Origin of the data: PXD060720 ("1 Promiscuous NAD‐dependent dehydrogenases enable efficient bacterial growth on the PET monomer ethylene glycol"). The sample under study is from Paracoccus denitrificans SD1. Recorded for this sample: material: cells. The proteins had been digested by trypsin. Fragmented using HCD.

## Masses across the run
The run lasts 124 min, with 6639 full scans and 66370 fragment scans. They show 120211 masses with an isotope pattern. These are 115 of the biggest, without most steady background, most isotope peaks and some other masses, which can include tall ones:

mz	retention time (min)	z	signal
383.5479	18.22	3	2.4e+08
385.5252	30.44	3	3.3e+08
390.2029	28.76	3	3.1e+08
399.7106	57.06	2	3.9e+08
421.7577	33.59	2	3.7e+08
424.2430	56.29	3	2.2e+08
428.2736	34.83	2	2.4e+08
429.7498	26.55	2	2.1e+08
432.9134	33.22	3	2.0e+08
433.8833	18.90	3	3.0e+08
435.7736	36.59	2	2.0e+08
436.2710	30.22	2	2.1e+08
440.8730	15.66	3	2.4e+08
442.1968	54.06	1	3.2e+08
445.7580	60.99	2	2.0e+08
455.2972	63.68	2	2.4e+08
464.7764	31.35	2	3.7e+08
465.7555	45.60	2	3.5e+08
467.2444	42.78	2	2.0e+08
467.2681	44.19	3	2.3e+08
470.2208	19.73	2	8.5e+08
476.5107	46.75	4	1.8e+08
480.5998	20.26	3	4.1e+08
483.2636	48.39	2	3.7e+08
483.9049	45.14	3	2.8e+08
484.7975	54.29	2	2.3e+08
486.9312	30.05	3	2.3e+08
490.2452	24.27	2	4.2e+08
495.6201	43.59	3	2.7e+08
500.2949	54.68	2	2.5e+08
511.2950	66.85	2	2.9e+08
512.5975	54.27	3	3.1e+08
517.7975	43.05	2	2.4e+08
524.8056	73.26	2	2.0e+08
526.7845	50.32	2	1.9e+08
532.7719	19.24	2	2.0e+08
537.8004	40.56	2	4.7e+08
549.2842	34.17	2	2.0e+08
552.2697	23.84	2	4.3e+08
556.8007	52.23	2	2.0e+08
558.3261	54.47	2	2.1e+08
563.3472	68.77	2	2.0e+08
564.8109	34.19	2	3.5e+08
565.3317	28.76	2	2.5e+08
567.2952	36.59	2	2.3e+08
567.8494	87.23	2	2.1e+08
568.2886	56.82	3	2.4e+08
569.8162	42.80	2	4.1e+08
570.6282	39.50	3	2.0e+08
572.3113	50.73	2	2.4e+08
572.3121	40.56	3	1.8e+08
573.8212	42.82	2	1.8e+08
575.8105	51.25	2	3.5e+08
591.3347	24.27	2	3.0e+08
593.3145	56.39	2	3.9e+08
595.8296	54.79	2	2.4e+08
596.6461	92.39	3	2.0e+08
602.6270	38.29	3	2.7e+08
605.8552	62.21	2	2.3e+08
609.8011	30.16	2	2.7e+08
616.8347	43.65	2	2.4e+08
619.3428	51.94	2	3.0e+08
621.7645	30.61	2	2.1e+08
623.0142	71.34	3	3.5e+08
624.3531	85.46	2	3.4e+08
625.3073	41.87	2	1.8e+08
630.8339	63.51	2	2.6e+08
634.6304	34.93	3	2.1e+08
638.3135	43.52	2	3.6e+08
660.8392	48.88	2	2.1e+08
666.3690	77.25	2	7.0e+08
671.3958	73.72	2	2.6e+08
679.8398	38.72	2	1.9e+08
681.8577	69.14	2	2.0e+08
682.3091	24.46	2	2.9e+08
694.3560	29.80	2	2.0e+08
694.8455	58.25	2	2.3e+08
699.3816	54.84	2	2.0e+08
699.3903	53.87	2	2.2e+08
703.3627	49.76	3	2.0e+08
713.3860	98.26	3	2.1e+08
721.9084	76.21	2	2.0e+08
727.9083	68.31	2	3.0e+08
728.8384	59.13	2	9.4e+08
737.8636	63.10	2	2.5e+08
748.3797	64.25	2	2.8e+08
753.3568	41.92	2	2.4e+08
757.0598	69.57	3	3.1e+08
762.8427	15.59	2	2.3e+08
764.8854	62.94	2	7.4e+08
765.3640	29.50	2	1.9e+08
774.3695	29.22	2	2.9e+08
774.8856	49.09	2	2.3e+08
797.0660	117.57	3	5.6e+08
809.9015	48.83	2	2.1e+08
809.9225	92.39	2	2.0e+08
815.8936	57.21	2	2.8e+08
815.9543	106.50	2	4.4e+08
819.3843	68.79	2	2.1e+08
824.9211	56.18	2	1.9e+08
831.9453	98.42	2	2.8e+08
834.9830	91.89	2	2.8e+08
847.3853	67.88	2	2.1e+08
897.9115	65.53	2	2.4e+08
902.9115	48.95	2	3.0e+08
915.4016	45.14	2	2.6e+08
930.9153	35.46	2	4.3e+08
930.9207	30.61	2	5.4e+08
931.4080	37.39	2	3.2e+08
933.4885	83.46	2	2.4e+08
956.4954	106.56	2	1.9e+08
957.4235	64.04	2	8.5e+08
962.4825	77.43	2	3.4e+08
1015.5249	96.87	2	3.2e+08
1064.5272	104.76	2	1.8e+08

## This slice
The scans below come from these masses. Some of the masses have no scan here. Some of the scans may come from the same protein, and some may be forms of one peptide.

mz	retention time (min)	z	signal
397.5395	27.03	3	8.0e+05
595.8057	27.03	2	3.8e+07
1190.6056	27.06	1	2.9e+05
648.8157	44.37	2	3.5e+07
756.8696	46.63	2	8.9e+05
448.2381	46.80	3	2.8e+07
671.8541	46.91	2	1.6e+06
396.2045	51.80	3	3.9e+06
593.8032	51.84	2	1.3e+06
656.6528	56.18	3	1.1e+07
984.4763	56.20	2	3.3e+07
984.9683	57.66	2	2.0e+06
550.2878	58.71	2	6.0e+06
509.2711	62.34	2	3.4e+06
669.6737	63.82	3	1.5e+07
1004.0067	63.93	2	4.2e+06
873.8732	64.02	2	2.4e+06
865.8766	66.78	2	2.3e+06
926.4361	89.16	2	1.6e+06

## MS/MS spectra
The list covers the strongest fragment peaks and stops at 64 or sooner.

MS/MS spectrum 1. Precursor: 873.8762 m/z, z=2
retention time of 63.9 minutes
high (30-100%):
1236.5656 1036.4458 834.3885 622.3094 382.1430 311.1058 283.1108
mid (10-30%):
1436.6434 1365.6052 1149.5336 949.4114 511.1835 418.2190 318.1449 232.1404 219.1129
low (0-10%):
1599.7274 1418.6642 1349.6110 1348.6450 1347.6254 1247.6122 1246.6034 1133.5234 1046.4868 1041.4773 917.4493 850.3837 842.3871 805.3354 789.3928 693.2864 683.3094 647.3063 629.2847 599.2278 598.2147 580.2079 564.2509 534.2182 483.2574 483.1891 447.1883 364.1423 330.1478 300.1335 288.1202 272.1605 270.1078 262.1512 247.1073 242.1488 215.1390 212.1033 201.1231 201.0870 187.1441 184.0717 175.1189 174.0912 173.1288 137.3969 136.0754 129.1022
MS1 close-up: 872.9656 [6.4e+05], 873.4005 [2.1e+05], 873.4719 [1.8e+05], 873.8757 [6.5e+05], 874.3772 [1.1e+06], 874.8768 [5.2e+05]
Explained peaks: 175.12 is y(1), 232.14 is y(2), 418.22 is y(3), 622.31 is y(5), 834.39 is y(7), 949.41 is y(8), 1036.45 is y(9), 1149.53 is y(10), 1236.57 is y(11), 1365.61 is y(12), 683.31 is y(12)++, 1436.64 is y(13), 311.11 is b(2), 382.14 is b(3), 511.18 is b(4), 598.21 is b(5), 247.11 is b(2)-CH4SO, 318.14 is b(3)-CH4SO, 447.19 is b(4)-CH4SO, 534.22 is b(5)-CH4SO, 580.21 is b(5)-H2O, 647.31 is b(6)-CH4SO, 693.29 is b(6)-H2O, 283.11 is a(2), 483.19 is a(4), 173.13 is internal SI-CO, 201.09 is internal AE, 201.12 is internal SI, 270.11 is internal PDG, 288.12 is internal AES, 136.08 is imm(Y)
First choice: M[Oxidation]YAESISDPDGFWGR - secure

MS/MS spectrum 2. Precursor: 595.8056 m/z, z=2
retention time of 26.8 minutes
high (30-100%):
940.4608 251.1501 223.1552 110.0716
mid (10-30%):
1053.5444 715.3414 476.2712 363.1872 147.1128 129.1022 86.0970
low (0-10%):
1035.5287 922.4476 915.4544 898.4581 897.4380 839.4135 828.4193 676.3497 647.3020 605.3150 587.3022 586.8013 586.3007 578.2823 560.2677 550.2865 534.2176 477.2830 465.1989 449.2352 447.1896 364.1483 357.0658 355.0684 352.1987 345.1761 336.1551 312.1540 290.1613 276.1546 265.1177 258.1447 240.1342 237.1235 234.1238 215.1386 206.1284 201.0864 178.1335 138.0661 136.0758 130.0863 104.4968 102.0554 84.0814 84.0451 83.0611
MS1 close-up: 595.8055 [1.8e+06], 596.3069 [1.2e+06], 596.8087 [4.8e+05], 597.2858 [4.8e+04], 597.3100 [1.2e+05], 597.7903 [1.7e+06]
Explained peaks: 147.11 is y(1), 276.15 is y(2), 363.19 is y(3), 476.27 is y(4), 605.32 is y(5), 676.35 is y(6), 839.41 is y(7), 940.46 is y(8), 1053.54 is y(9), 251.15 is b(2), 352.20 is b(3), 586.30 is b(5), 715.34 is b(6), 828.42 is b(7), 915.45 is b(8), 129.10 is y(1)-H2O, 130.09 is y(1)-NH3, 258.14 is y(2)-H2O, 345.18 is y(3)-H2O, 922.45 is y(8)-H2O, 1035.53 is y(9)-H2O, 897.44 is b(8)-H2O, 223.16 is a(2), 586.80 is precursor-H2O++, 201.09 is internal AE, 215.14 is internal IT, 237.12 is internal TY-CO, 265.12 is internal TY, 336.16 is internal TYA, 364.15 is internal YAE, 465.20 is internal TYAE, 84.05 is imm(E-H2O), 84.08 is imm(K-NH3), 86.10 is imm(L/I), 102.06 is imm(E), 110.07 is imm(H), 136.08 is imm(Y), 587.30 is precursor-H2O++ M+1
First choice: HITYAELSEK - secure

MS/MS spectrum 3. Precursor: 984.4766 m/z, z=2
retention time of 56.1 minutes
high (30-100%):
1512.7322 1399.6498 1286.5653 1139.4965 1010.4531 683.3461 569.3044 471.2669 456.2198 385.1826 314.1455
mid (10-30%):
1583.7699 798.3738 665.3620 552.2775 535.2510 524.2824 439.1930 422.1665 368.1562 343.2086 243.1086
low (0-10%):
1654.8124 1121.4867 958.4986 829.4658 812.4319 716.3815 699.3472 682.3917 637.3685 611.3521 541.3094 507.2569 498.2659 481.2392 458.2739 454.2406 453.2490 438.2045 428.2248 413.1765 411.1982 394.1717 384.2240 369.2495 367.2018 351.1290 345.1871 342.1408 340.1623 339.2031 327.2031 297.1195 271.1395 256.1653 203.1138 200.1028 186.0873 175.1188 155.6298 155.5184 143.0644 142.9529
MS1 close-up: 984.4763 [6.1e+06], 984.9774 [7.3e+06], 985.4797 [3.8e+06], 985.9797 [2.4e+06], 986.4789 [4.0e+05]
Explained peaks: 175.12 is y(1), 343.21 is y(3), 471.27 is y(4), 683.35 is y(6), 798.37 is y(7), 1010.45 is y(9), 1139.50 is y(10), 1286.57 is y(11), 1399.65 is y(12), 1512.73 is y(13), 1583.77 is y(14), 1654.81 is y(15), 186.09 is b(2), 314.15 is b(3), 385.18 is b(4), 456.22 is b(5), 569.30 is b(6), 682.39 is b(7), 958.50 is b(9), 454.24 is y(4)-NH3, 1121.49 is y(10)-H2O, 297.12 is b(3)-NH3, 368.16 is b(4)-NH3, 438.20 is b(5)-H2O, 439.19 is b(5)-NH3, 552.28 is b(6)-NH3, 665.36 is b(7)-NH3, 812.43 is b(8)-NH3, 428.22 is a(5), 541.31 is a(6), 200.10 is internal QA, 243.11 is internal NQ, 256.17 is internal AAI, 271.14 is internal QAA, 369.25 is internal AAII, 384.22 is internal QAAI
First choice: ANQAAIIFEPDDPDQPAR - secure

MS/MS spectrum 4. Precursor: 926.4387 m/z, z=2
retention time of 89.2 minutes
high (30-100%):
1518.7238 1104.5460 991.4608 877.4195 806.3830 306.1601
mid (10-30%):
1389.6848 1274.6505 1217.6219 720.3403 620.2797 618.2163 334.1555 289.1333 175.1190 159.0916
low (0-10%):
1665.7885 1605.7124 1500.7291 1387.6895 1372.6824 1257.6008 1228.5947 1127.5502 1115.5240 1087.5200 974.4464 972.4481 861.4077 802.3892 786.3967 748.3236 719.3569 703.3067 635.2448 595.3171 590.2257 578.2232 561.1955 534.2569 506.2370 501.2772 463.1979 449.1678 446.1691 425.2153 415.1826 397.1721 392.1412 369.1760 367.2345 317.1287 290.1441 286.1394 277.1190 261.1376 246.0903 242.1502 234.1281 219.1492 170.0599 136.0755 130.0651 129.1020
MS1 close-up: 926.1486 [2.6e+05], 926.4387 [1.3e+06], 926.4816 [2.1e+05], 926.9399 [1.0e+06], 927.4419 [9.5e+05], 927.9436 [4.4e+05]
Explained peaks: 175.12 is y(1), 290.14 is y(2), 506.24 is y(4), 620.28 is y(5), 719.36 is y(6), 806.38 is y(7), 877.42 is y(8), 991.46 is y(9), 1104.55 is y(10), 1217.62 is y(11), 1274.65 is y(12), 1389.68 is y(13), 1518.72 is y(14), 1665.79 is y(15), 334.16 is b(2), 463.20 is b(3), 578.22 is b(4), 635.24 is b(5), 748.32 is b(6), 861.41 is b(7), 974.45 is y(9)-NH3, 1087.52 is y(10)-NH3, 1500.73 is y(14)-H2O, 1115.52 is b(10)-H2O, 306.16 is a(2), 277.12 is internal FE, 286.14 is internal DGI, 317.13 is internal VNC, 415.18 is internal EDGI, 446.17 is internal NCID, 449.17 is internal FEDG, 159.09 is imm(W)
First choice: WFEDGILNASVNCIDR - probable

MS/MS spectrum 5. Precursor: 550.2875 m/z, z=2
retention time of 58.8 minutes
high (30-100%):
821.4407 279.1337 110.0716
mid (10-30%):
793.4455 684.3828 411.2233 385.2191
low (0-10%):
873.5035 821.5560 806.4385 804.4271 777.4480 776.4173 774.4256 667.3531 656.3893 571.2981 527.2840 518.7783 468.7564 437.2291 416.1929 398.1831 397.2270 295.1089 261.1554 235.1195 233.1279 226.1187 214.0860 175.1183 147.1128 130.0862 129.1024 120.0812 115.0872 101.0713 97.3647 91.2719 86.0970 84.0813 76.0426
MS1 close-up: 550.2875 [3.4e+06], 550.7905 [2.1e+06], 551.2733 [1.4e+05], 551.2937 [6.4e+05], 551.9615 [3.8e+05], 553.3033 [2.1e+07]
Explained peaks: 279.13 is y(2), 416.19 is y(3), 385.22 is b(3), 571.30 is b(4), 684.38 is b(5), 821.44 is b(6), 411.22 is b(6)++, 398.18 is y(3)-H2O, 667.35 is b(5)-NH3, 656.39 is a(5), 793.45 is a(6), 235.12 is internal HP, 437.23 is internal WIH, 86.10 is imm(L/I), 110.07 is imm(H)
First choice: RLDWIHPY - probable

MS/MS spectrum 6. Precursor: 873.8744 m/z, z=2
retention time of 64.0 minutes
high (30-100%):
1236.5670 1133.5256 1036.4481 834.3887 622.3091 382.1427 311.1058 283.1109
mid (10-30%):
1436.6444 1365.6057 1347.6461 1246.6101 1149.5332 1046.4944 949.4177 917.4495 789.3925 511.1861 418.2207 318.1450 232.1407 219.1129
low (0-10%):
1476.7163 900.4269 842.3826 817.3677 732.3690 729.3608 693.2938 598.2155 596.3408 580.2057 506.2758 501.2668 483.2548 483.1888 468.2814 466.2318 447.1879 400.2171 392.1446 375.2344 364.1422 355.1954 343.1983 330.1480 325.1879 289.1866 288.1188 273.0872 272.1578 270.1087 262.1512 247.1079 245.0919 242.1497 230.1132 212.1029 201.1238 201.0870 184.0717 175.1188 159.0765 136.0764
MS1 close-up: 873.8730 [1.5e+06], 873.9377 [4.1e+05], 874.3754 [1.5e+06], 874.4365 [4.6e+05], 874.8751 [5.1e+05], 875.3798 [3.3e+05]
The same precursor as scan 1 and at about the same time. The peaks in common include scan 1's y(5), y(7), y(8), y(9), y(10), y(11), y(12) and y(13).
Explained peaks: 175.12 is y(1), 232.14 is y(2), 418.22 is y(3), 622.31 is y(5), 834.39 is y(7), 949.42 is y(8), 1036.45 is y(9), 1149.53 is y(10), 1236.57 is y(11), 1365.61 is y(12), 1436.64 is y(13), 311.11 is b(2), 382.14 is b(3), 511.19 is b(4), 598.22 is b(5), 817.37 is y(7)-NH3, 247.11 is b(2)-CH4SO, 318.15 is b(3)-CH4SO, 447.19 is b(4)-CH4SO, 580.21 is b(5)-H2O, 693.29 is b(6)-H2O, 283.11 is a(2), 483.19 is a(4), 201.09 is internal AE, 201.12 is internal SI, 270.11 is internal PDG, 288.12 is internal AES, 136.08 is imm(Y)
First choice: M[Oxidation]YAESISDPDGFWGR - secure

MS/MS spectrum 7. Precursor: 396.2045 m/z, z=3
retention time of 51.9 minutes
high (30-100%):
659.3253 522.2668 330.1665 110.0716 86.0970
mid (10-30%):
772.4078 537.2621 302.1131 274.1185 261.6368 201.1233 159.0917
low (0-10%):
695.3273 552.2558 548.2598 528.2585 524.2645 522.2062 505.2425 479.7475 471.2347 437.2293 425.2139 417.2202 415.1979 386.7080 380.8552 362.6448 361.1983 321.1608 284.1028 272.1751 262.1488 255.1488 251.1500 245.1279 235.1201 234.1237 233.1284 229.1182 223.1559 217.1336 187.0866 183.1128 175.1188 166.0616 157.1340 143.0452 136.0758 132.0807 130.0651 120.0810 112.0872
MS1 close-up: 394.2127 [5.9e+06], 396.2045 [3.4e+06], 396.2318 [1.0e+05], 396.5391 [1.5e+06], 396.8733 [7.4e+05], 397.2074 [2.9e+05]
Explained peaks: 175.12 is y(1), 262.15 is y(2), 425.21 is y(3), 522.27 is y(4), 261.64 is y(4)++, 659.33 is y(5), 330.17 is y(5)++, 772.41 is y(6), 386.71 is y(6)++, 479.75 is y(7)++, 537.26 is y(8)++, 229.12 is b(2), 415.20 is b(3), 505.24 is y(4)-NH3, 321.16 is y(5)-H2O++, 471.23 is y(7)-NH3++, 528.26 is y(8)-H2O++, 201.12 is a(2), 223.16 is internal IH-CO, 235.12 is internal HP, 251.15 is internal IH, 274.12 is internal DW-CO, 302.11 is internal DW, 437.23 is internal WIH, 552.26 is internal DWIH, 86.10 is imm(L/I), 110.07 is imm(H), 112.09 is imm(R-NH3), 136.08 is imm(Y), 159.09 is imm(W)
First choice: LDWIHPYSR - secure

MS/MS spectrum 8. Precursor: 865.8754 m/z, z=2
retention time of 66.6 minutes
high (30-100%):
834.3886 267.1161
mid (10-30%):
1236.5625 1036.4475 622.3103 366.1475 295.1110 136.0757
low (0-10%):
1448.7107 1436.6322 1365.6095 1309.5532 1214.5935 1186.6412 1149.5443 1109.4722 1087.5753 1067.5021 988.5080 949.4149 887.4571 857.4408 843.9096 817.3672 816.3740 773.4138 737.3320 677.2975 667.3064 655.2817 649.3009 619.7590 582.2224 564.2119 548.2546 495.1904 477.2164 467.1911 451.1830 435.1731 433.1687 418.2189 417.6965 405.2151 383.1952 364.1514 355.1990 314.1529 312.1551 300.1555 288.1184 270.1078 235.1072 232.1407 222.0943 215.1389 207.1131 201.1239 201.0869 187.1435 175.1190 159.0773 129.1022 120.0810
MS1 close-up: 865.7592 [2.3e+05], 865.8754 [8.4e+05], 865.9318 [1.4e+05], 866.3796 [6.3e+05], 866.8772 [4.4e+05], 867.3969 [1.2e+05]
Against scan 6, the neutral mass is about 16.00 Da lighter. The peaks in common include that scan's y(3), y(5), y(7), y(8), y(9), y(11), y(12) and y(13). Shifted by that mass: that scan's b(2) to 295.11, b(3) to 366.15, b(4) to 495.19, b(5) to 582.22.
Explained peaks: 175.12 is y(1), 232.14 is y(2), 418.22 is y(3), 622.31 is y(5), 737.33 is y(6), 834.39 is y(7), 417.70 is y(7)++, 949.41 is y(8), 1036.45 is y(9), 1236.56 is y(11), 1365.61 is y(12), 1436.63 is y(13), 295.11 is b(2), 366.15 is b(3), 495.19 is b(4), 582.22 is b(5), 816.37 is y(7)-H2O, 817.37 is y(7)-NH3, 564.21 is b(5)-H2O, 677.30 is b(6)-H2O, 267.12 is a(2), 201.09 is internal AE, 201.12 is internal SI, 207.11 is internal YA-CO, 235.11 is internal YA, 270.11 is internal PDG, 288.12 is internal AES, 364.15 is internal YAE, 451.18 is internal YAES, 120.08 is imm(F), 136.08 is imm(Y)
First choice: MYAESISDPDGFWGR - secure
Further peaks fit a co-eluting peptide: GAHLAM[Oxidation]YYADEAVVVTNPEVSSVR (3+), giving 773.41 is y(7), 887.46 is y(8), 988.51 is y(9), 1087.58 is y(10), 1109.47 is b(10), 1186.64 is y(11), 1309.55 is b(12)

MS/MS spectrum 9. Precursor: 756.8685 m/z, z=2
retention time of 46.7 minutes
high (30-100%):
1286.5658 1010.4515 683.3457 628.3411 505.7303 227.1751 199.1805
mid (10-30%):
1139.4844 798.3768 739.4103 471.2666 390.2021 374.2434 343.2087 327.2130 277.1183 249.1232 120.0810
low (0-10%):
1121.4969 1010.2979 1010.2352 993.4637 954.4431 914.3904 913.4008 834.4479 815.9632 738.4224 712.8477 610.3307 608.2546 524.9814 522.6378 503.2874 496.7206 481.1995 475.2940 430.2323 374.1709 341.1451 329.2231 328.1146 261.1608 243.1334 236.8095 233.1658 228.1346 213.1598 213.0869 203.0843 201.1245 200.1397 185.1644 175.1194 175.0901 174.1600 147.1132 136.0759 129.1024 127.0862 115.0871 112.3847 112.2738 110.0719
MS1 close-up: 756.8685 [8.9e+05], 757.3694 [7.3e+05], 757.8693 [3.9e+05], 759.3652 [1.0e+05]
Against scan 3, this peptide measures about 455.22 Da lighter. Recurring here: scan 3's y(1), y(3), y(4), y(6), y(7), y(9) and y(11). Moved by the same mass: that scan's b(7) to 227.18 (b(2) here), b(9) to 503.29 (b(4) here).
Explained peaks: 175.12 is y(1), 343.21 is y(3), 471.27 is y(4), 683.35 is y(6), 798.38 is y(7), 913.40 is y(8), 1010.45 is y(9), 505.73 is y(9)++, 1286.57 is y(11), 227.18 is b(2), 374.24 is b(3), 503.29 is b(4), 496.72 is y(9)-H2O++, 199.18 is a(2), 475.29 is a(4), 213.09 is internal PD, 233.17 is internal IF-CO, 249.12 is internal FE-CO, 261.16 is internal IF, 277.12 is internal FE, 328.11 is internal PDD, 341.15 is internal PDQ, 374.17 is internal FEP, 390.20 is internal IFE, 120.08 is imm(F)
First choice: IIFEPDDPDQPAR - secure

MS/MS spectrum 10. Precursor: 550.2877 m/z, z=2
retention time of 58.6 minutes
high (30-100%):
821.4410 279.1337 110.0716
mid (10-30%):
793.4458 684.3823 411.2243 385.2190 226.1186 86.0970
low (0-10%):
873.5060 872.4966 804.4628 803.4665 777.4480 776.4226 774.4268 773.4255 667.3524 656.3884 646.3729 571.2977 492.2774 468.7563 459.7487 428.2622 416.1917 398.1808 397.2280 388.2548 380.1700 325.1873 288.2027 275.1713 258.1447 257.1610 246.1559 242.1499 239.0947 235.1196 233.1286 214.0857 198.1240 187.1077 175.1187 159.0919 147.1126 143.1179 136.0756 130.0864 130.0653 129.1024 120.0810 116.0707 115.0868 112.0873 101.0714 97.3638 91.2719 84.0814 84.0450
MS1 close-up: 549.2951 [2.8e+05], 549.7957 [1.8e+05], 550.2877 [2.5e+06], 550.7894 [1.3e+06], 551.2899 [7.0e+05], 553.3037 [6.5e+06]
Same precursor as scan 5 and at about the same time. The peaks in common include that scan's b(3), b(4), b(5), b(6), b(6)++, y(2) and y(3).
Explained peaks: 279.13 is y(2), 416.19 is y(3), 385.22 is b(3), 571.30 is b(4), 684.38 is b(5), 821.44 is b(6), 411.22 is b(6)++, 459.75 is b(7)++, 398.18 is y(3)-H2O, 667.35 is b(5)-NH3, 656.39 is a(5), 793.45 is a(6), 235.12 is internal HP, 86.10 is imm(L/I), 110.07 is imm(H), 112.09 is imm(R-NH3), 136.08 is imm(Y), 159.09 is imm(W)
First choice: RLDWIHPY - probable

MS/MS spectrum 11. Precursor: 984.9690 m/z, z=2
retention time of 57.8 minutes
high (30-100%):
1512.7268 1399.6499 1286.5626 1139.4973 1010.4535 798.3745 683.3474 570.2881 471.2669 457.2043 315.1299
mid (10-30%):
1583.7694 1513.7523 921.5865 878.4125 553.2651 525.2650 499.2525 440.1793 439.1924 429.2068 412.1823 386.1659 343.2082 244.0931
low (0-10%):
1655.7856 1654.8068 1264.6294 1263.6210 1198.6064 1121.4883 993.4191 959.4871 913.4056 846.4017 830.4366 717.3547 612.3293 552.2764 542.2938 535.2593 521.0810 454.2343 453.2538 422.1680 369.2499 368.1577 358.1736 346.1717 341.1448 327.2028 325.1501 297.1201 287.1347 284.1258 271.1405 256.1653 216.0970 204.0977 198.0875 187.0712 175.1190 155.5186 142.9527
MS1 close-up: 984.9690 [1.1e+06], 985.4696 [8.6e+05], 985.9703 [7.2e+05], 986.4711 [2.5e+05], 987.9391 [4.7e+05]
Compared with scan 3, this peptide measures about 0.98 Da heavier. The peaks in common include scan 3's y(7), y(9), y(10), y(11), y(12), y(13), y(14) and y(15). Moved by the same mass: that scan's b(2) to 187.07, b(3) to 315.13, b(4) to 386.17, b(5) to 457.20, b(6) to 570.29.
Explained peaks: 175.12 is y(1), 343.21 is y(3), 471.27 is y(4), 683.35 is y(6), 798.37 is y(7), 913.41 is y(8), 1010.45 is y(9), 1139.50 is y(10), 1286.56 is y(11), 1399.65 is y(12), 1512.73 is y(13), 1583.77 is y(14), 1654.81 is y(15), 187.07 is b(2), 315.13 is b(3), 386.17 is b(4), 457.20 is b(5), 570.29 is b(6), 830.44 is b(8), 959.49 is b(9), 453.25 is y(4)-H2O, 993.42 is y(9)-NH3, 1121.49 is y(10)-H2O, 297.12 is b(3)-H2O, 368.16 is b(4)-H2O, 439.19 is b(5)-H2O, 440.18 is b(5)-NH3, 552.28 is b(6)-H2O, 553.27 is b(6)-NH3, 287.13 is a(3), 358.17 is a(4), 429.21 is a(5), 542.29 is a(6), 216.10 is internal N[Deamidated]Q-CO, 244.09 is internal N[Deamidated]Q, 256.17 is internal AAI, 271.14 is internal QAA, 341.14 is internal PDQ, 369.25 is internal AAII, 412.18 is internal DQPA
First choice: AN[Deamidated]QAAIIFEPDDPDQPAR - secure

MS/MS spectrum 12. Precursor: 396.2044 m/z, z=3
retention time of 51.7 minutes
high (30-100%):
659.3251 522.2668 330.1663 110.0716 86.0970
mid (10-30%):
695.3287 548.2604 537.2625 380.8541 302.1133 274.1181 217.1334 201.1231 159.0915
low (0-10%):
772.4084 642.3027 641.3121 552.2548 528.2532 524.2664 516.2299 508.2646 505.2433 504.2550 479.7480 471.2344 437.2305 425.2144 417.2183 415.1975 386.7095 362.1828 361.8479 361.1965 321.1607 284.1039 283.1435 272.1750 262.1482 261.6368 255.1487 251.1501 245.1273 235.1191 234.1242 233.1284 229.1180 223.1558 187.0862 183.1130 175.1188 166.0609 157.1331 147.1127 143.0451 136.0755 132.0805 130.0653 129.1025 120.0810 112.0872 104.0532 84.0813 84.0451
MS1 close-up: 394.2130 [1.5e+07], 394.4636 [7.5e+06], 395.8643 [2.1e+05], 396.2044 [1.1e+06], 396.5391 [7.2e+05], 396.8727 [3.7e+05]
Same precursor as scan 7 and at about the same time. The peaks in common include that scan's y(4), y(4)++, y(5), y(5)++, y(6), y(6)++, y(7)++ and y(8)++.
Explained peaks: 175.12 is y(1), 262.15 is y(2), 425.21 is y(3), 522.27 is y(4), 261.64 is y(4)++, 659.33 is y(5), 330.17 is y(5)++, 772.41 is y(6), 386.71 is y(6)++, 479.75 is y(7)++, 537.26 is y(8)++, 229.12 is b(2), 415.20 is b(3), 245.13 is y(2)-NH3, 504.26 is y(4)-H2O, 505.24 is y(4)-NH3, 641.31 is y(5)-H2O, 642.30 is y(5)-NH3, 321.16 is y(5)-H2O++, 471.23 is y(7)-NH3++, 528.25 is y(8)-H2O++, 201.12 is a(2), 223.16 is internal IH-CO, 235.12 is internal HP, 251.15 is internal IH, 274.12 is internal DW-CO, 302.11 is internal DW, 437.23 is internal WIH, 552.25 is internal DWIH, 86.10 is imm(L/I), 110.07 is imm(H), 112.09 is imm(R-NH3), 136.08 is imm(Y), 159.09 is imm(W)
First choice: LDWIHPYSR - secure

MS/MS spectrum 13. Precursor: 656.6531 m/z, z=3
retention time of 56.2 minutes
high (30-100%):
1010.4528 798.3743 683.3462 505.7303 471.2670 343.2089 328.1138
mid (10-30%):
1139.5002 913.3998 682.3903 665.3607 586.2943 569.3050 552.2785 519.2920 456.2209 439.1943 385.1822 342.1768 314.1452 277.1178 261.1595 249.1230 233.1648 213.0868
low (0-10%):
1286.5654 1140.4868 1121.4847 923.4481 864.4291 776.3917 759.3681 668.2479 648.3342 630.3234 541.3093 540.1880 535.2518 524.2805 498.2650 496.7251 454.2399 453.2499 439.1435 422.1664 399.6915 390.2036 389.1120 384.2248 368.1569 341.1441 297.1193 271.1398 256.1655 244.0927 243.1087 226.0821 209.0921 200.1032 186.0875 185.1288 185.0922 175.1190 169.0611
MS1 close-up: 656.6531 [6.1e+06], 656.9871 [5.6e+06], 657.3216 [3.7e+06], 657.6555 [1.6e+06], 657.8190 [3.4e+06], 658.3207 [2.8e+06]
Same neutral mass as scan 3, in a different charge state and at about the same time. Shared peaks include scan 3's y(1), y(3), y(4), y(6), y(7), y(9), y(10) and y(11).
Explained peaks: 175.12 is y(1), 343.21 is y(3), 471.27 is y(4), 586.29 is y(5), 683.35 is y(6), 342.18 is y(6)++, 798.37 is y(7), 399.69 is y(7)++, 913.40 is y(8), 1010.45 is y(9), 505.73 is y(9)++, 1139.50 is y(10), 1286.57 is y(11), 186.09 is b(2), 314.15 is b(3), 385.18 is b(4), 456.22 is b(5), 569.31 is b(6), 682.39 is b(7), 454.24 is y(4)-NH3, 496.73 is y(9)-H2O++, 1121.48 is y(10)-H2O, 169.06 is b(2)-NH3, 297.12 is b(3)-NH3, 368.16 is b(4)-NH3, 439.19 is b(5)-NH3, 552.28 is b(6)-NH3, 665.36 is b(7)-NH3, 541.31 is a(6), 185.09 is internal PD-CO, 185.13 is internal AI, 200.10 is internal QA, 213.09 is internal PD, 233.16 is internal IF-CO, 243.11 is internal NQ, 244.09 is internal DQ, 249.12 is internal FE-CO, 256.17 is internal AAI, 261.16 is internal IF, 271.14 is internal QAA, 277.12 is internal FE, 328.11 is internal PDD, 341.14 is internal PDQ, 384.22 is internal QAAI, 390.20 is internal IFE, 668.25 is internal PDDPDQ
First choice: ANQAAIIFEPDDPDQPAR - secure

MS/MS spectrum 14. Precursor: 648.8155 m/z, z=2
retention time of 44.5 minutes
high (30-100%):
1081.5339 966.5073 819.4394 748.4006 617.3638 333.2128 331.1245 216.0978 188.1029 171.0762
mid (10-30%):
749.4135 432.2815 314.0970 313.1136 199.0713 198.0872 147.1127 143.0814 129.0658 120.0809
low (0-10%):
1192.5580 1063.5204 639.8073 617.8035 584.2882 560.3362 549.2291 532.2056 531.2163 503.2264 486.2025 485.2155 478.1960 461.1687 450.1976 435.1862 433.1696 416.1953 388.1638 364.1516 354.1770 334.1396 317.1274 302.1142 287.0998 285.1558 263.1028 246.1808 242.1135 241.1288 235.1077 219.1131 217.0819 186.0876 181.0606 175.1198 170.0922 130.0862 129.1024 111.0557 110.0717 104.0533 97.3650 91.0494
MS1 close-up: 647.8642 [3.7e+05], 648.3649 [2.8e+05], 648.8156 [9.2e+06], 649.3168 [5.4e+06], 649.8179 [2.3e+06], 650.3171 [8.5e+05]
Explained peaks: 147.11 is y(1), 246.18 is y(2), 333.21 is y(3), 432.28 is y(4), 560.34 is y(5), 617.36 is y(6), 748.40 is y(7), 819.44 is y(8), 966.51 is y(9), 1081.53 is y(10), 216.10 is b(2), 331.12 is b(3), 478.20 is b(4), 549.23 is b(5), 129.10 is y(1)-H2O, 130.09 is y(1)-NH3, 1063.52 is y(10)-H2O, 198.09 is b(2)-H2O, 199.07 is b(2)-NH3, 313.11 is b(3)-H2O, 314.10 is b(3)-NH3, 461.17 is b(4)-NH3, 531.22 is b(5)-H2O, 532.21 is b(5)-NH3, 188.10 is a(2), 450.20 is a(4), 639.81 is precursor-H2O++, 186.09 is internal GQ, 217.08 is internal TD, 219.11 is internal FA, 235.11 is internal DF-CO, 263.10 is internal DF, 285.16 is internal GQV, 317.13 is internal MGQ, 334.14 is internal DFA, 364.15 is internal TDF, 388.16 is internal AMGQ, 416.20 is internal MGQV, 435.19 is internal TDFA, 104.05 is imm(M), 120.08 is imm(F)
First choice: NTDFAMGQVSVK - secure

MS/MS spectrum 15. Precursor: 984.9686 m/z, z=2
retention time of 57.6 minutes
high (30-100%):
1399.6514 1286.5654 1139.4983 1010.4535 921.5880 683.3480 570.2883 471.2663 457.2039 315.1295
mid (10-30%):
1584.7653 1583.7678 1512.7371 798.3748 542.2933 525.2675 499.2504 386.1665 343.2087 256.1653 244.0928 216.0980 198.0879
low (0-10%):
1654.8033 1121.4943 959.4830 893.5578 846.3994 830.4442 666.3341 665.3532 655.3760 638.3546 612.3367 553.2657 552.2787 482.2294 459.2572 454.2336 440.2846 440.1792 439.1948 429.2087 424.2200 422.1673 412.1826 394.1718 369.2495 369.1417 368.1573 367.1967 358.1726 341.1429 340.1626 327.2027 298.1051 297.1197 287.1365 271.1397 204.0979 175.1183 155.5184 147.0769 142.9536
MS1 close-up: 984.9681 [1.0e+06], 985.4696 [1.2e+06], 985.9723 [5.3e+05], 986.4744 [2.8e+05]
The same precursor as scan 11 and at about the same time. The peaks in common include that scan's y(6), y(7), y(9), y(10), y(12), y(13), y(14) and y(15).
Explained peaks: 175.12 is y(1), 343.21 is y(3), 471.27 is y(4), 683.35 is y(6), 798.37 is y(7), 1010.45 is y(9), 1139.50 is y(10), 1399.65 is y(12), 1512.74 is y(13), 1583.77 is y(14), 1654.80 is y(15), 315.13 is b(3), 386.17 is b(4), 457.20 is b(5), 570.29 is b(6), 830.44 is b(8), 959.48 is b(9), 1121.49 is y(10)-H2O, 297.12 is b(3)-H2O, 298.11 is b(3)-NH3, 368.16 is b(4)-H2O, 369.14 is b(4)-NH3, 439.19 is b(5)-H2O, 440.18 is b(5)-NH3, 552.28 is b(6)-H2O, 553.27 is b(6)-NH3, 287.14 is a(3), 358.17 is a(4), 429.21 is a(5), 542.29 is a(6), 216.10 is internal N[Deamidated]Q-CO, 244.09 is internal N[Deamidated]Q, 256.17 is internal AAI, 271.14 is internal QAA, 341.14 is internal PDQ, 369.25 is internal AAII, 412.18 is internal DQPA, 1584.77 is y(14) M+1
First choice: AN[Deamidated]QAAIIFEPDDPDQPAR - secure

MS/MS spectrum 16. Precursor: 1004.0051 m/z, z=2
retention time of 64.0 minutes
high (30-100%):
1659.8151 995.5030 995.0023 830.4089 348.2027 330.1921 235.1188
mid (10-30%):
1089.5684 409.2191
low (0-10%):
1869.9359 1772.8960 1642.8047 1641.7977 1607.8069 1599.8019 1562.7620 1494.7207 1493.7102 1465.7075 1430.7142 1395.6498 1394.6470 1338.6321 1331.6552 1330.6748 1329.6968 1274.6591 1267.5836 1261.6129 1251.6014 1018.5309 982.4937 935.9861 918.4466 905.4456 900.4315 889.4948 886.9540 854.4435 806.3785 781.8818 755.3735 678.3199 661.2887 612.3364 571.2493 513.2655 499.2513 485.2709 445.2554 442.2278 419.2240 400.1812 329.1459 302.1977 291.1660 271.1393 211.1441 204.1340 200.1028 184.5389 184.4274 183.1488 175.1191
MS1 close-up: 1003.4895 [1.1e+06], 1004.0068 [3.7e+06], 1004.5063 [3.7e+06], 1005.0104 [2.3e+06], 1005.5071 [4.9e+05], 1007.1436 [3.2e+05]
Explained peaks: 175.12 is y(1), 409.22 is y(3), 678.32 is y(6), 806.38 is y(7), 905.45 is y(8), 1018.53 is y(9), 1089.57 is y(10), 1261.61 is y(12), 1465.71 is y(14), 1562.76 is y(15), 781.88 is y(15)++, 1659.82 is y(16), 830.41 is y(16)++, 1772.90 is y(17), 886.95 is y(17)++, 1869.94 is y(18), 235.12 is b(2), 348.20 is b(3), 445.26 is b(4), 918.45 is b(9), 1329.70 is b(13), 661.29 is y(6)-NH3, 1641.80 is y(16)-H2O, 330.19 is b(3)-H2O, 900.43 is b(9)-H2O, 995.00 is precursor-H2O++, 995.50 is precursor-NH3++, 183.15 is internal PI-CO, 211.14 is internal PI, 571.25 is internal PPGFGD, 1642.80 is y(16)-H2O M+1
First choice: HPIPPGFGDALVQPGDYAR - secure
Further peaks fit a co-eluting peptide: AAGAEIVGAEDLM[Oxidation]ETIQSGK (2+), giving 200.10 is b(3), 204.13 is y(2), 271.14 is b(4), 291.17 is y(3), 400.18 is b(5), 419.22 is y(4), 513.27 is b(6), 612.34 is b(7), 1394.65 is y(13), 1493.71 is y(14)

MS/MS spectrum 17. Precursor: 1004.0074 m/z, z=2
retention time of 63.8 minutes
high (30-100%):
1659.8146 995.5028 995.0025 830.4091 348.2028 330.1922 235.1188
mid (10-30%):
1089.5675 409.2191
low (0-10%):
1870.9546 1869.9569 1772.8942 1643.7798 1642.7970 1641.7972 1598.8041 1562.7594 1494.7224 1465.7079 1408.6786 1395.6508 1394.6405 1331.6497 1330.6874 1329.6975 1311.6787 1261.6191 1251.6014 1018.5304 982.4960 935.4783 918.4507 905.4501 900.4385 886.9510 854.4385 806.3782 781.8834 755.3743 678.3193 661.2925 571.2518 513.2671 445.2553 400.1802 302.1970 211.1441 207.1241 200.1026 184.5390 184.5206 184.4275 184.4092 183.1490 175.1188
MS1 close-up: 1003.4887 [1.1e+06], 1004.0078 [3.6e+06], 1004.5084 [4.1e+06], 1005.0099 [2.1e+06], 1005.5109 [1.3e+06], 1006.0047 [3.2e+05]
Same precursor as scan 16 and at about the same time. Recurring here: that scan's y(14), y(15), y(15)++, y(16), y(16)++, y(17), y(17)++ and y(18).
Explained peaks: 175.12 is y(1), 409.22 is y(3), 678.32 is y(6), 806.38 is y(7), 905.45 is y(8), 1018.53 is y(9), 1089.57 is y(10), 1261.62 is y(12), 1408.68 is y(13), 1465.71 is y(14), 1562.76 is y(15), 781.88 is y(15)++, 1659.81 is y(16), 830.41 is y(16)++, 1772.89 is y(17), 886.95 is y(17)++, 1869.96 is y(18), 935.48 is y(18)++, 235.12 is b(2), 348.20 is b(3), 445.26 is b(4), 918.45 is b(9), 1329.70 is b(13), 1598.80 is b(16), 661.29 is y(6)-NH3, 1641.80 is y(16)-H2O, 1642.80 is y(16)-NH3, 330.19 is b(3)-H2O, 900.44 is b(9)-H2O, 1311.68 is b(13)-H2O, 207.12 is a(2), 995.00 is precursor-H2O++, 995.50 is precursor-NH3++, 183.15 is internal PI-CO, 211.14 is internal PI, 571.25 is internal PPGFGD, 1870.95 is y(18) M+1
First choice: HPIPPGFGDALVQPGDYAR - secure

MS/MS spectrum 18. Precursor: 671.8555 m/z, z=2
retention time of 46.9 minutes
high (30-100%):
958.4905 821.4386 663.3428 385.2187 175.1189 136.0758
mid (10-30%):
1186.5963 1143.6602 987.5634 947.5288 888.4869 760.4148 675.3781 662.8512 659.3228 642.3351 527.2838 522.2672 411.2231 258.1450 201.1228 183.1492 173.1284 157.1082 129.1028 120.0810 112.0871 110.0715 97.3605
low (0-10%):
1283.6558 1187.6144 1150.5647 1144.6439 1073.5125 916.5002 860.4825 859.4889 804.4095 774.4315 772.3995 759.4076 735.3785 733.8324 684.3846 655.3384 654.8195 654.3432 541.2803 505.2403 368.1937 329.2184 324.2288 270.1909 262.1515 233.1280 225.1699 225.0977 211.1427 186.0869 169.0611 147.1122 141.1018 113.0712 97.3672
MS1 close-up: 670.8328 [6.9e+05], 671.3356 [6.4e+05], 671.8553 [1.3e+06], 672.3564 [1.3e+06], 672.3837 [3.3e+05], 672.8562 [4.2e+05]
Relative to scan 7, the neutral mass is about 156.10 Da heavier. Recurring here: that scan's y(1), y(2), y(4), y(5) and y(6). Shifted by that mass: that scan's b(2) to 385.22 (b(3) here).
Explained peaks: 175.12 is y(1), 262.15 is y(2), 522.27 is y(4), 659.32 is y(5), 772.40 is y(6), 958.49 is y(7), 1073.51 is y(8), 1186.60 is y(9), 270.19 is b(2), 385.22 is b(3), 684.38 is b(5), 821.44 is b(6), 411.22 is b(6)++, 541.28 is b(8)++, 157.11 is y(1)-H2O, 505.24 is y(4)-NH3, 368.19 is b(3)-NH3, 804.41 is b(6)-NH3, 1150.56 is b(9)-H2O, 662.85 is precursor-H2O++, 663.34 is precursor-NH3++, 110.07 is imm(H), 112.09 is imm(R-NH3), 136.08 is imm(Y)
First choice: RLDWIHPYSR - secure

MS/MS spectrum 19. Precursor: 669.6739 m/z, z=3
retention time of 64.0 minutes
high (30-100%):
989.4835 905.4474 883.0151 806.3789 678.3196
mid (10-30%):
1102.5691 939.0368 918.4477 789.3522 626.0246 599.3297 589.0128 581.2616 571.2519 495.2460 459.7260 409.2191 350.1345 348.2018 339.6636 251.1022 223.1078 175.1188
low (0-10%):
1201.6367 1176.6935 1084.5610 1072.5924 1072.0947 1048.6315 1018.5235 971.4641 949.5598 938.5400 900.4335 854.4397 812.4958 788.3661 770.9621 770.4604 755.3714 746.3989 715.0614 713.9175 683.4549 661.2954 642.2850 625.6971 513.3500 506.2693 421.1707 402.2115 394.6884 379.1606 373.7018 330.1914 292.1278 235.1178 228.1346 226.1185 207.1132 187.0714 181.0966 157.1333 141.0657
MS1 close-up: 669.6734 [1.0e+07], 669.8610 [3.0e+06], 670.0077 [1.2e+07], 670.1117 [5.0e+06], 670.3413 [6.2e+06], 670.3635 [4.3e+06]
Same neutral mass as scan 17, in a different charge state and at about the same time. Shared peaks include scan 17's b(3), b(9), y(1), y(3), y(6), y(7), y(8) and y(9).
Explained peaks: 175.12 is y(1), 409.22 is y(3), 581.26 is y(5), 678.32 is y(6), 339.66 is y(6)++, 806.38 is y(7), 905.45 is y(8), 1018.52 is y(9), 235.12 is b(2), 348.20 is b(3), 599.33 is b(6), 746.40 is b(7), 373.70 is b(7)++, 402.21 is b(8)++, 918.45 is b(9), 459.73 is b(9)++, 989.48 is b(10), 495.25 is b(10)++, 1102.57 is b(11), 1201.64 is b(12), 661.30 is y(6)-NH3, 788.37 is y(7)-H2O, 789.35 is y(7)-NH3, 394.69 is y(7)-H2O++, 330.19 is b(3)-H2O, 900.43 is b(9)-H2O, 971.46 is b(10)-H2O, 1084.56 is b(11)-H2O, 187.07 is internal DA, 226.12 is internal QP, 228.13 is internal VQ, 350.13 is internal DYA, 571.25 is internal PPGFGD
First choice: HPIPPGFGDALVQPGDYAR - secure

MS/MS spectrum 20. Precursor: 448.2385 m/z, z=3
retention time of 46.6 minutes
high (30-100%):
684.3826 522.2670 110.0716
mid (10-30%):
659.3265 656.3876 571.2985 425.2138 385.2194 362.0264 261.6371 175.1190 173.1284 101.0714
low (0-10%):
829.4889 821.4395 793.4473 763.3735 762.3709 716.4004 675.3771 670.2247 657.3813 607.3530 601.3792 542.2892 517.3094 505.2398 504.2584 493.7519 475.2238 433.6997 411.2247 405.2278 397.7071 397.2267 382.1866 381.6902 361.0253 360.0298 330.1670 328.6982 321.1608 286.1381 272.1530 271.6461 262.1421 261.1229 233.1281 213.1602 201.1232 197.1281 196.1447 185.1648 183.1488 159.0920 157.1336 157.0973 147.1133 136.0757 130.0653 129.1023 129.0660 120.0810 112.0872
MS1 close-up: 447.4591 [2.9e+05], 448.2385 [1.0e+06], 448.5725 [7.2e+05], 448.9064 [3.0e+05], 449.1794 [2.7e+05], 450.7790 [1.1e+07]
Same neutral mass as scan 18, at another charge and at about the same time. Recurring here: scan 18's b(3), b(5), b(6), b(6)++, y(1), y(4) and y(5).
Explained peaks: 175.12 is y(1), 425.21 is y(3), 522.27 is y(4), 261.64 is y(4)++, 659.33 is y(5), 330.17 is y(5)++, 385.22 is b(3), 571.30 is b(4), 684.38 is b(5), 821.44 is b(6), 411.22 is b(6)++, 504.26 is y(4)-H2O, 505.24 is y(4)-NH3, 321.16 is y(5)-H2O++, 656.39 is a(5), 793.45 is a(6), 233.13 is internal PY-CO, 261.12 is internal PY, 110.07 is imm(H), 112.09 is imm(R-NH3), 136.08 is imm(Y), 159.09 is imm(W)
First choice: RLDWIHPYSR - secure

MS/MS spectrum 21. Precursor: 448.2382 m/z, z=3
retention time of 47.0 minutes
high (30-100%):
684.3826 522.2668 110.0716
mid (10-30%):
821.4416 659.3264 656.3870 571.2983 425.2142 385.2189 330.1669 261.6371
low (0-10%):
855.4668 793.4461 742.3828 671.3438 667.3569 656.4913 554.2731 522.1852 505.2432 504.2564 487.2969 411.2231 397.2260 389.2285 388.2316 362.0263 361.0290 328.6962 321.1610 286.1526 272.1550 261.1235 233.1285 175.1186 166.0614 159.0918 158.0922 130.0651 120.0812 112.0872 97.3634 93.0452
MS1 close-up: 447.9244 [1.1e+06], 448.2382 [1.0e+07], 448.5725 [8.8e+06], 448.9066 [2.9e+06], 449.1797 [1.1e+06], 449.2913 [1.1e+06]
The same precursor as scan 20 and at about the same time. Recurring here: scan 20's b(6), b(6)++, y(1), y(3), y(4), y(4)++, y(5) and y(5)++.
Explained peaks: 175.12 is y(1), 425.21 is y(3), 522.27 is y(4), 261.64 is y(4)++, 659.33 is y(5), 330.17 is y(5)++, 385.22 is b(3), 571.30 is b(4), 286.15 is b(4)++, 684.38 is b(5), 821.44 is b(6), 411.22 is b(6)++, 158.09 is y(1)-NH3, 504.26 is y(4)-H2O, 505.24 is y(4)-NH3, 321.16 is y(5)-H2O++, 554.27 is b(4)-NH3, 667.36 is b(5)-NH3, 656.39 is a(5), 793.45 is a(6), 233.13 is internal PY-CO, 261.12 is internal PY, 110.07 is imm(H), 112.09 is imm(R-NH3), 159.09 is imm(W)
First choice: RLDWIHPYSR - secure

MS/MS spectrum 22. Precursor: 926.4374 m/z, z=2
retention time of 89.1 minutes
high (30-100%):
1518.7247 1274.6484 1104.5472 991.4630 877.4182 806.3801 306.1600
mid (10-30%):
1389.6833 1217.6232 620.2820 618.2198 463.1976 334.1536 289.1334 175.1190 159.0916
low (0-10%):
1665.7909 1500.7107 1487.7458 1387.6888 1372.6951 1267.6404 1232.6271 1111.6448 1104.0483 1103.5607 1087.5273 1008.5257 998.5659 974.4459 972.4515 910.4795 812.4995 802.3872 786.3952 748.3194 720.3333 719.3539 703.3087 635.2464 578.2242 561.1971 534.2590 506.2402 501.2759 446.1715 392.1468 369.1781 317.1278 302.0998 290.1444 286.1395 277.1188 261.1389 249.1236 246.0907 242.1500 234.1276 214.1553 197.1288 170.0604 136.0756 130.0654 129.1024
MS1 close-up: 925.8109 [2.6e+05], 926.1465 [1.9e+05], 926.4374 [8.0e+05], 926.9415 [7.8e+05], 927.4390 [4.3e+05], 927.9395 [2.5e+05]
Same precursor as scan 4 and at about the same time. The peaks in common include scan 4's y(8), y(9), y(10), y(11), y(12), y(13), y(14) and y(15).
Explained peaks: 175.12 is y(1), 290.14 is y(2), 506.24 is y(4), 620.28 is y(5), 719.35 is y(6), 806.38 is y(7), 877.42 is y(8), 991.46 is y(9), 1104.55 is y(10), 1217.62 is y(11), 1274.65 is y(12), 1389.68 is y(13), 1518.72 is y(14), 1665.79 is y(15), 334.15 is b(2), 463.20 is b(3), 578.22 is b(4), 635.25 is b(5), 974.45 is y(9)-NH3, 1087.53 is y(10)-NH3, 1500.71 is y(14)-H2O, 306.16 is a(2), 249.12 is internal FE-CO, 277.12 is internal FE, 286.14 is internal DGI, 302.10 is internal EDG, 317.13 is internal VNC, 392.15 is internal FED, 446.17 is internal NCID, 159.09 is imm(W)
First choice: WFEDGILNASVNCIDR - probable

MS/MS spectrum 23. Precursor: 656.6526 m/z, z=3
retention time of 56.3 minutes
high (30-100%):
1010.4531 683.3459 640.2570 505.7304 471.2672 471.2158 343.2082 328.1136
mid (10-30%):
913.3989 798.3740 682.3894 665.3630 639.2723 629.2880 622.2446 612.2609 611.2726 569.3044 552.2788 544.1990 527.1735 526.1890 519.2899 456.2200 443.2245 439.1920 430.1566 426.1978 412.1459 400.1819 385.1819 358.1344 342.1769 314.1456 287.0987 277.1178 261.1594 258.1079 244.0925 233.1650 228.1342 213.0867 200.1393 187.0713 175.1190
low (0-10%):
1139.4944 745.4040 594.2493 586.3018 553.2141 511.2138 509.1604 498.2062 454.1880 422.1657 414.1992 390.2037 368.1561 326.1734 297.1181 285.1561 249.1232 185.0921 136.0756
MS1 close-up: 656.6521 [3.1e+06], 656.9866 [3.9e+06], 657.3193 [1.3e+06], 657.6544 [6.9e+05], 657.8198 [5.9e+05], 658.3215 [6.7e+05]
The same precursor as scan 13 and at about the same time. The peaks in common include scan 13's y(4), y(6), y(6)++, y(7), y(8), y(9), y(9)++ and y(10).
Explained peaks: 175.12 is y(1), 343.21 is y(3), 471.27 is y(4), 683.35 is y(6), 342.18 is y(6)++, 798.37 is y(7), 913.40 is y(8), 1010.45 is y(9), 505.73 is y(9)++, 1139.49 is y(10), 314.15 is b(3), 385.18 is b(4), 456.22 is b(5), 569.30 is b(6), 682.39 is b(7), 297.12 is b(3)-NH3, 368.16 is b(4)-NH3, 439.19 is b(5)-NH3, 552.28 is b(6)-NH3, 665.36 is b(7)-NH3, 185.09 is internal PD-CO, 213.09 is internal PD, 233.17 is internal IF-CO, 244.09 is internal DQ, 249.12 is internal FE-CO, 261.16 is internal IF, 277.12 is internal FE, 328.11 is internal PDD, 390.20 is internal IFE
First choice: ANQAAIIFEPDDPDQPAR - secure

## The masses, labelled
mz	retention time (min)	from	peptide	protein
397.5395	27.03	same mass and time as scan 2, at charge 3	HITYAELSEK	acsA
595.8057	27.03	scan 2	HITYAELSEK	acsA
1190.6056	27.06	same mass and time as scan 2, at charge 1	HITYAELSEK	acsA
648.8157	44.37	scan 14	NTDFAMGQVSVK	acsA
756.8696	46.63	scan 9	IIFEPDDPDQPAR	acsA
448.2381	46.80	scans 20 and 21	RLDWIHPYSR	acsA
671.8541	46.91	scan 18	RLDWIHPYSR	acsA
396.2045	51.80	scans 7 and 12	LDWIHPYSR	acsA
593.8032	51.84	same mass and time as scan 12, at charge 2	LDWIHPYSR	acsA
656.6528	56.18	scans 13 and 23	ANQAAIIFEPDDPDQPAR	acsA
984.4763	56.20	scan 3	ANQAAIIFEPDDPDQPAR	acsA
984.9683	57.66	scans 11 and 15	AN[Deamidated]QAAIIFEPDDPDQPAR	acsA
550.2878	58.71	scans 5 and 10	RLDWIHPY	acsA
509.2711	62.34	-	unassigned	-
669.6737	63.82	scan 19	HPIPPGFGDALVQPGDYAR	acsA
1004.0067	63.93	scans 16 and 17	HPIPPGFGDALVQPGDYAR	acsA
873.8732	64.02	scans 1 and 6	M[Oxidation]YAESISDPDGFWGR	acsA
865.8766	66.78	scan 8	MYAESISDPDGFWGR	acsA
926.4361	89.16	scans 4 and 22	WFEDGILNASVNCIDR	acsA

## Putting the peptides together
- Scans 1, 2, 3, 4, 5, 6, 7, 8, 9, 10, 11, 12, 13, 14, 15, 16, 17, 18, 19, 20, 21, 22 and 23: 10 peptides of Acetyl-coenzyme A synthetase (acsA, A1BAR9). These scans cover residues 9-42, 46-55, 58-85 and 91-118 of its 651 residues.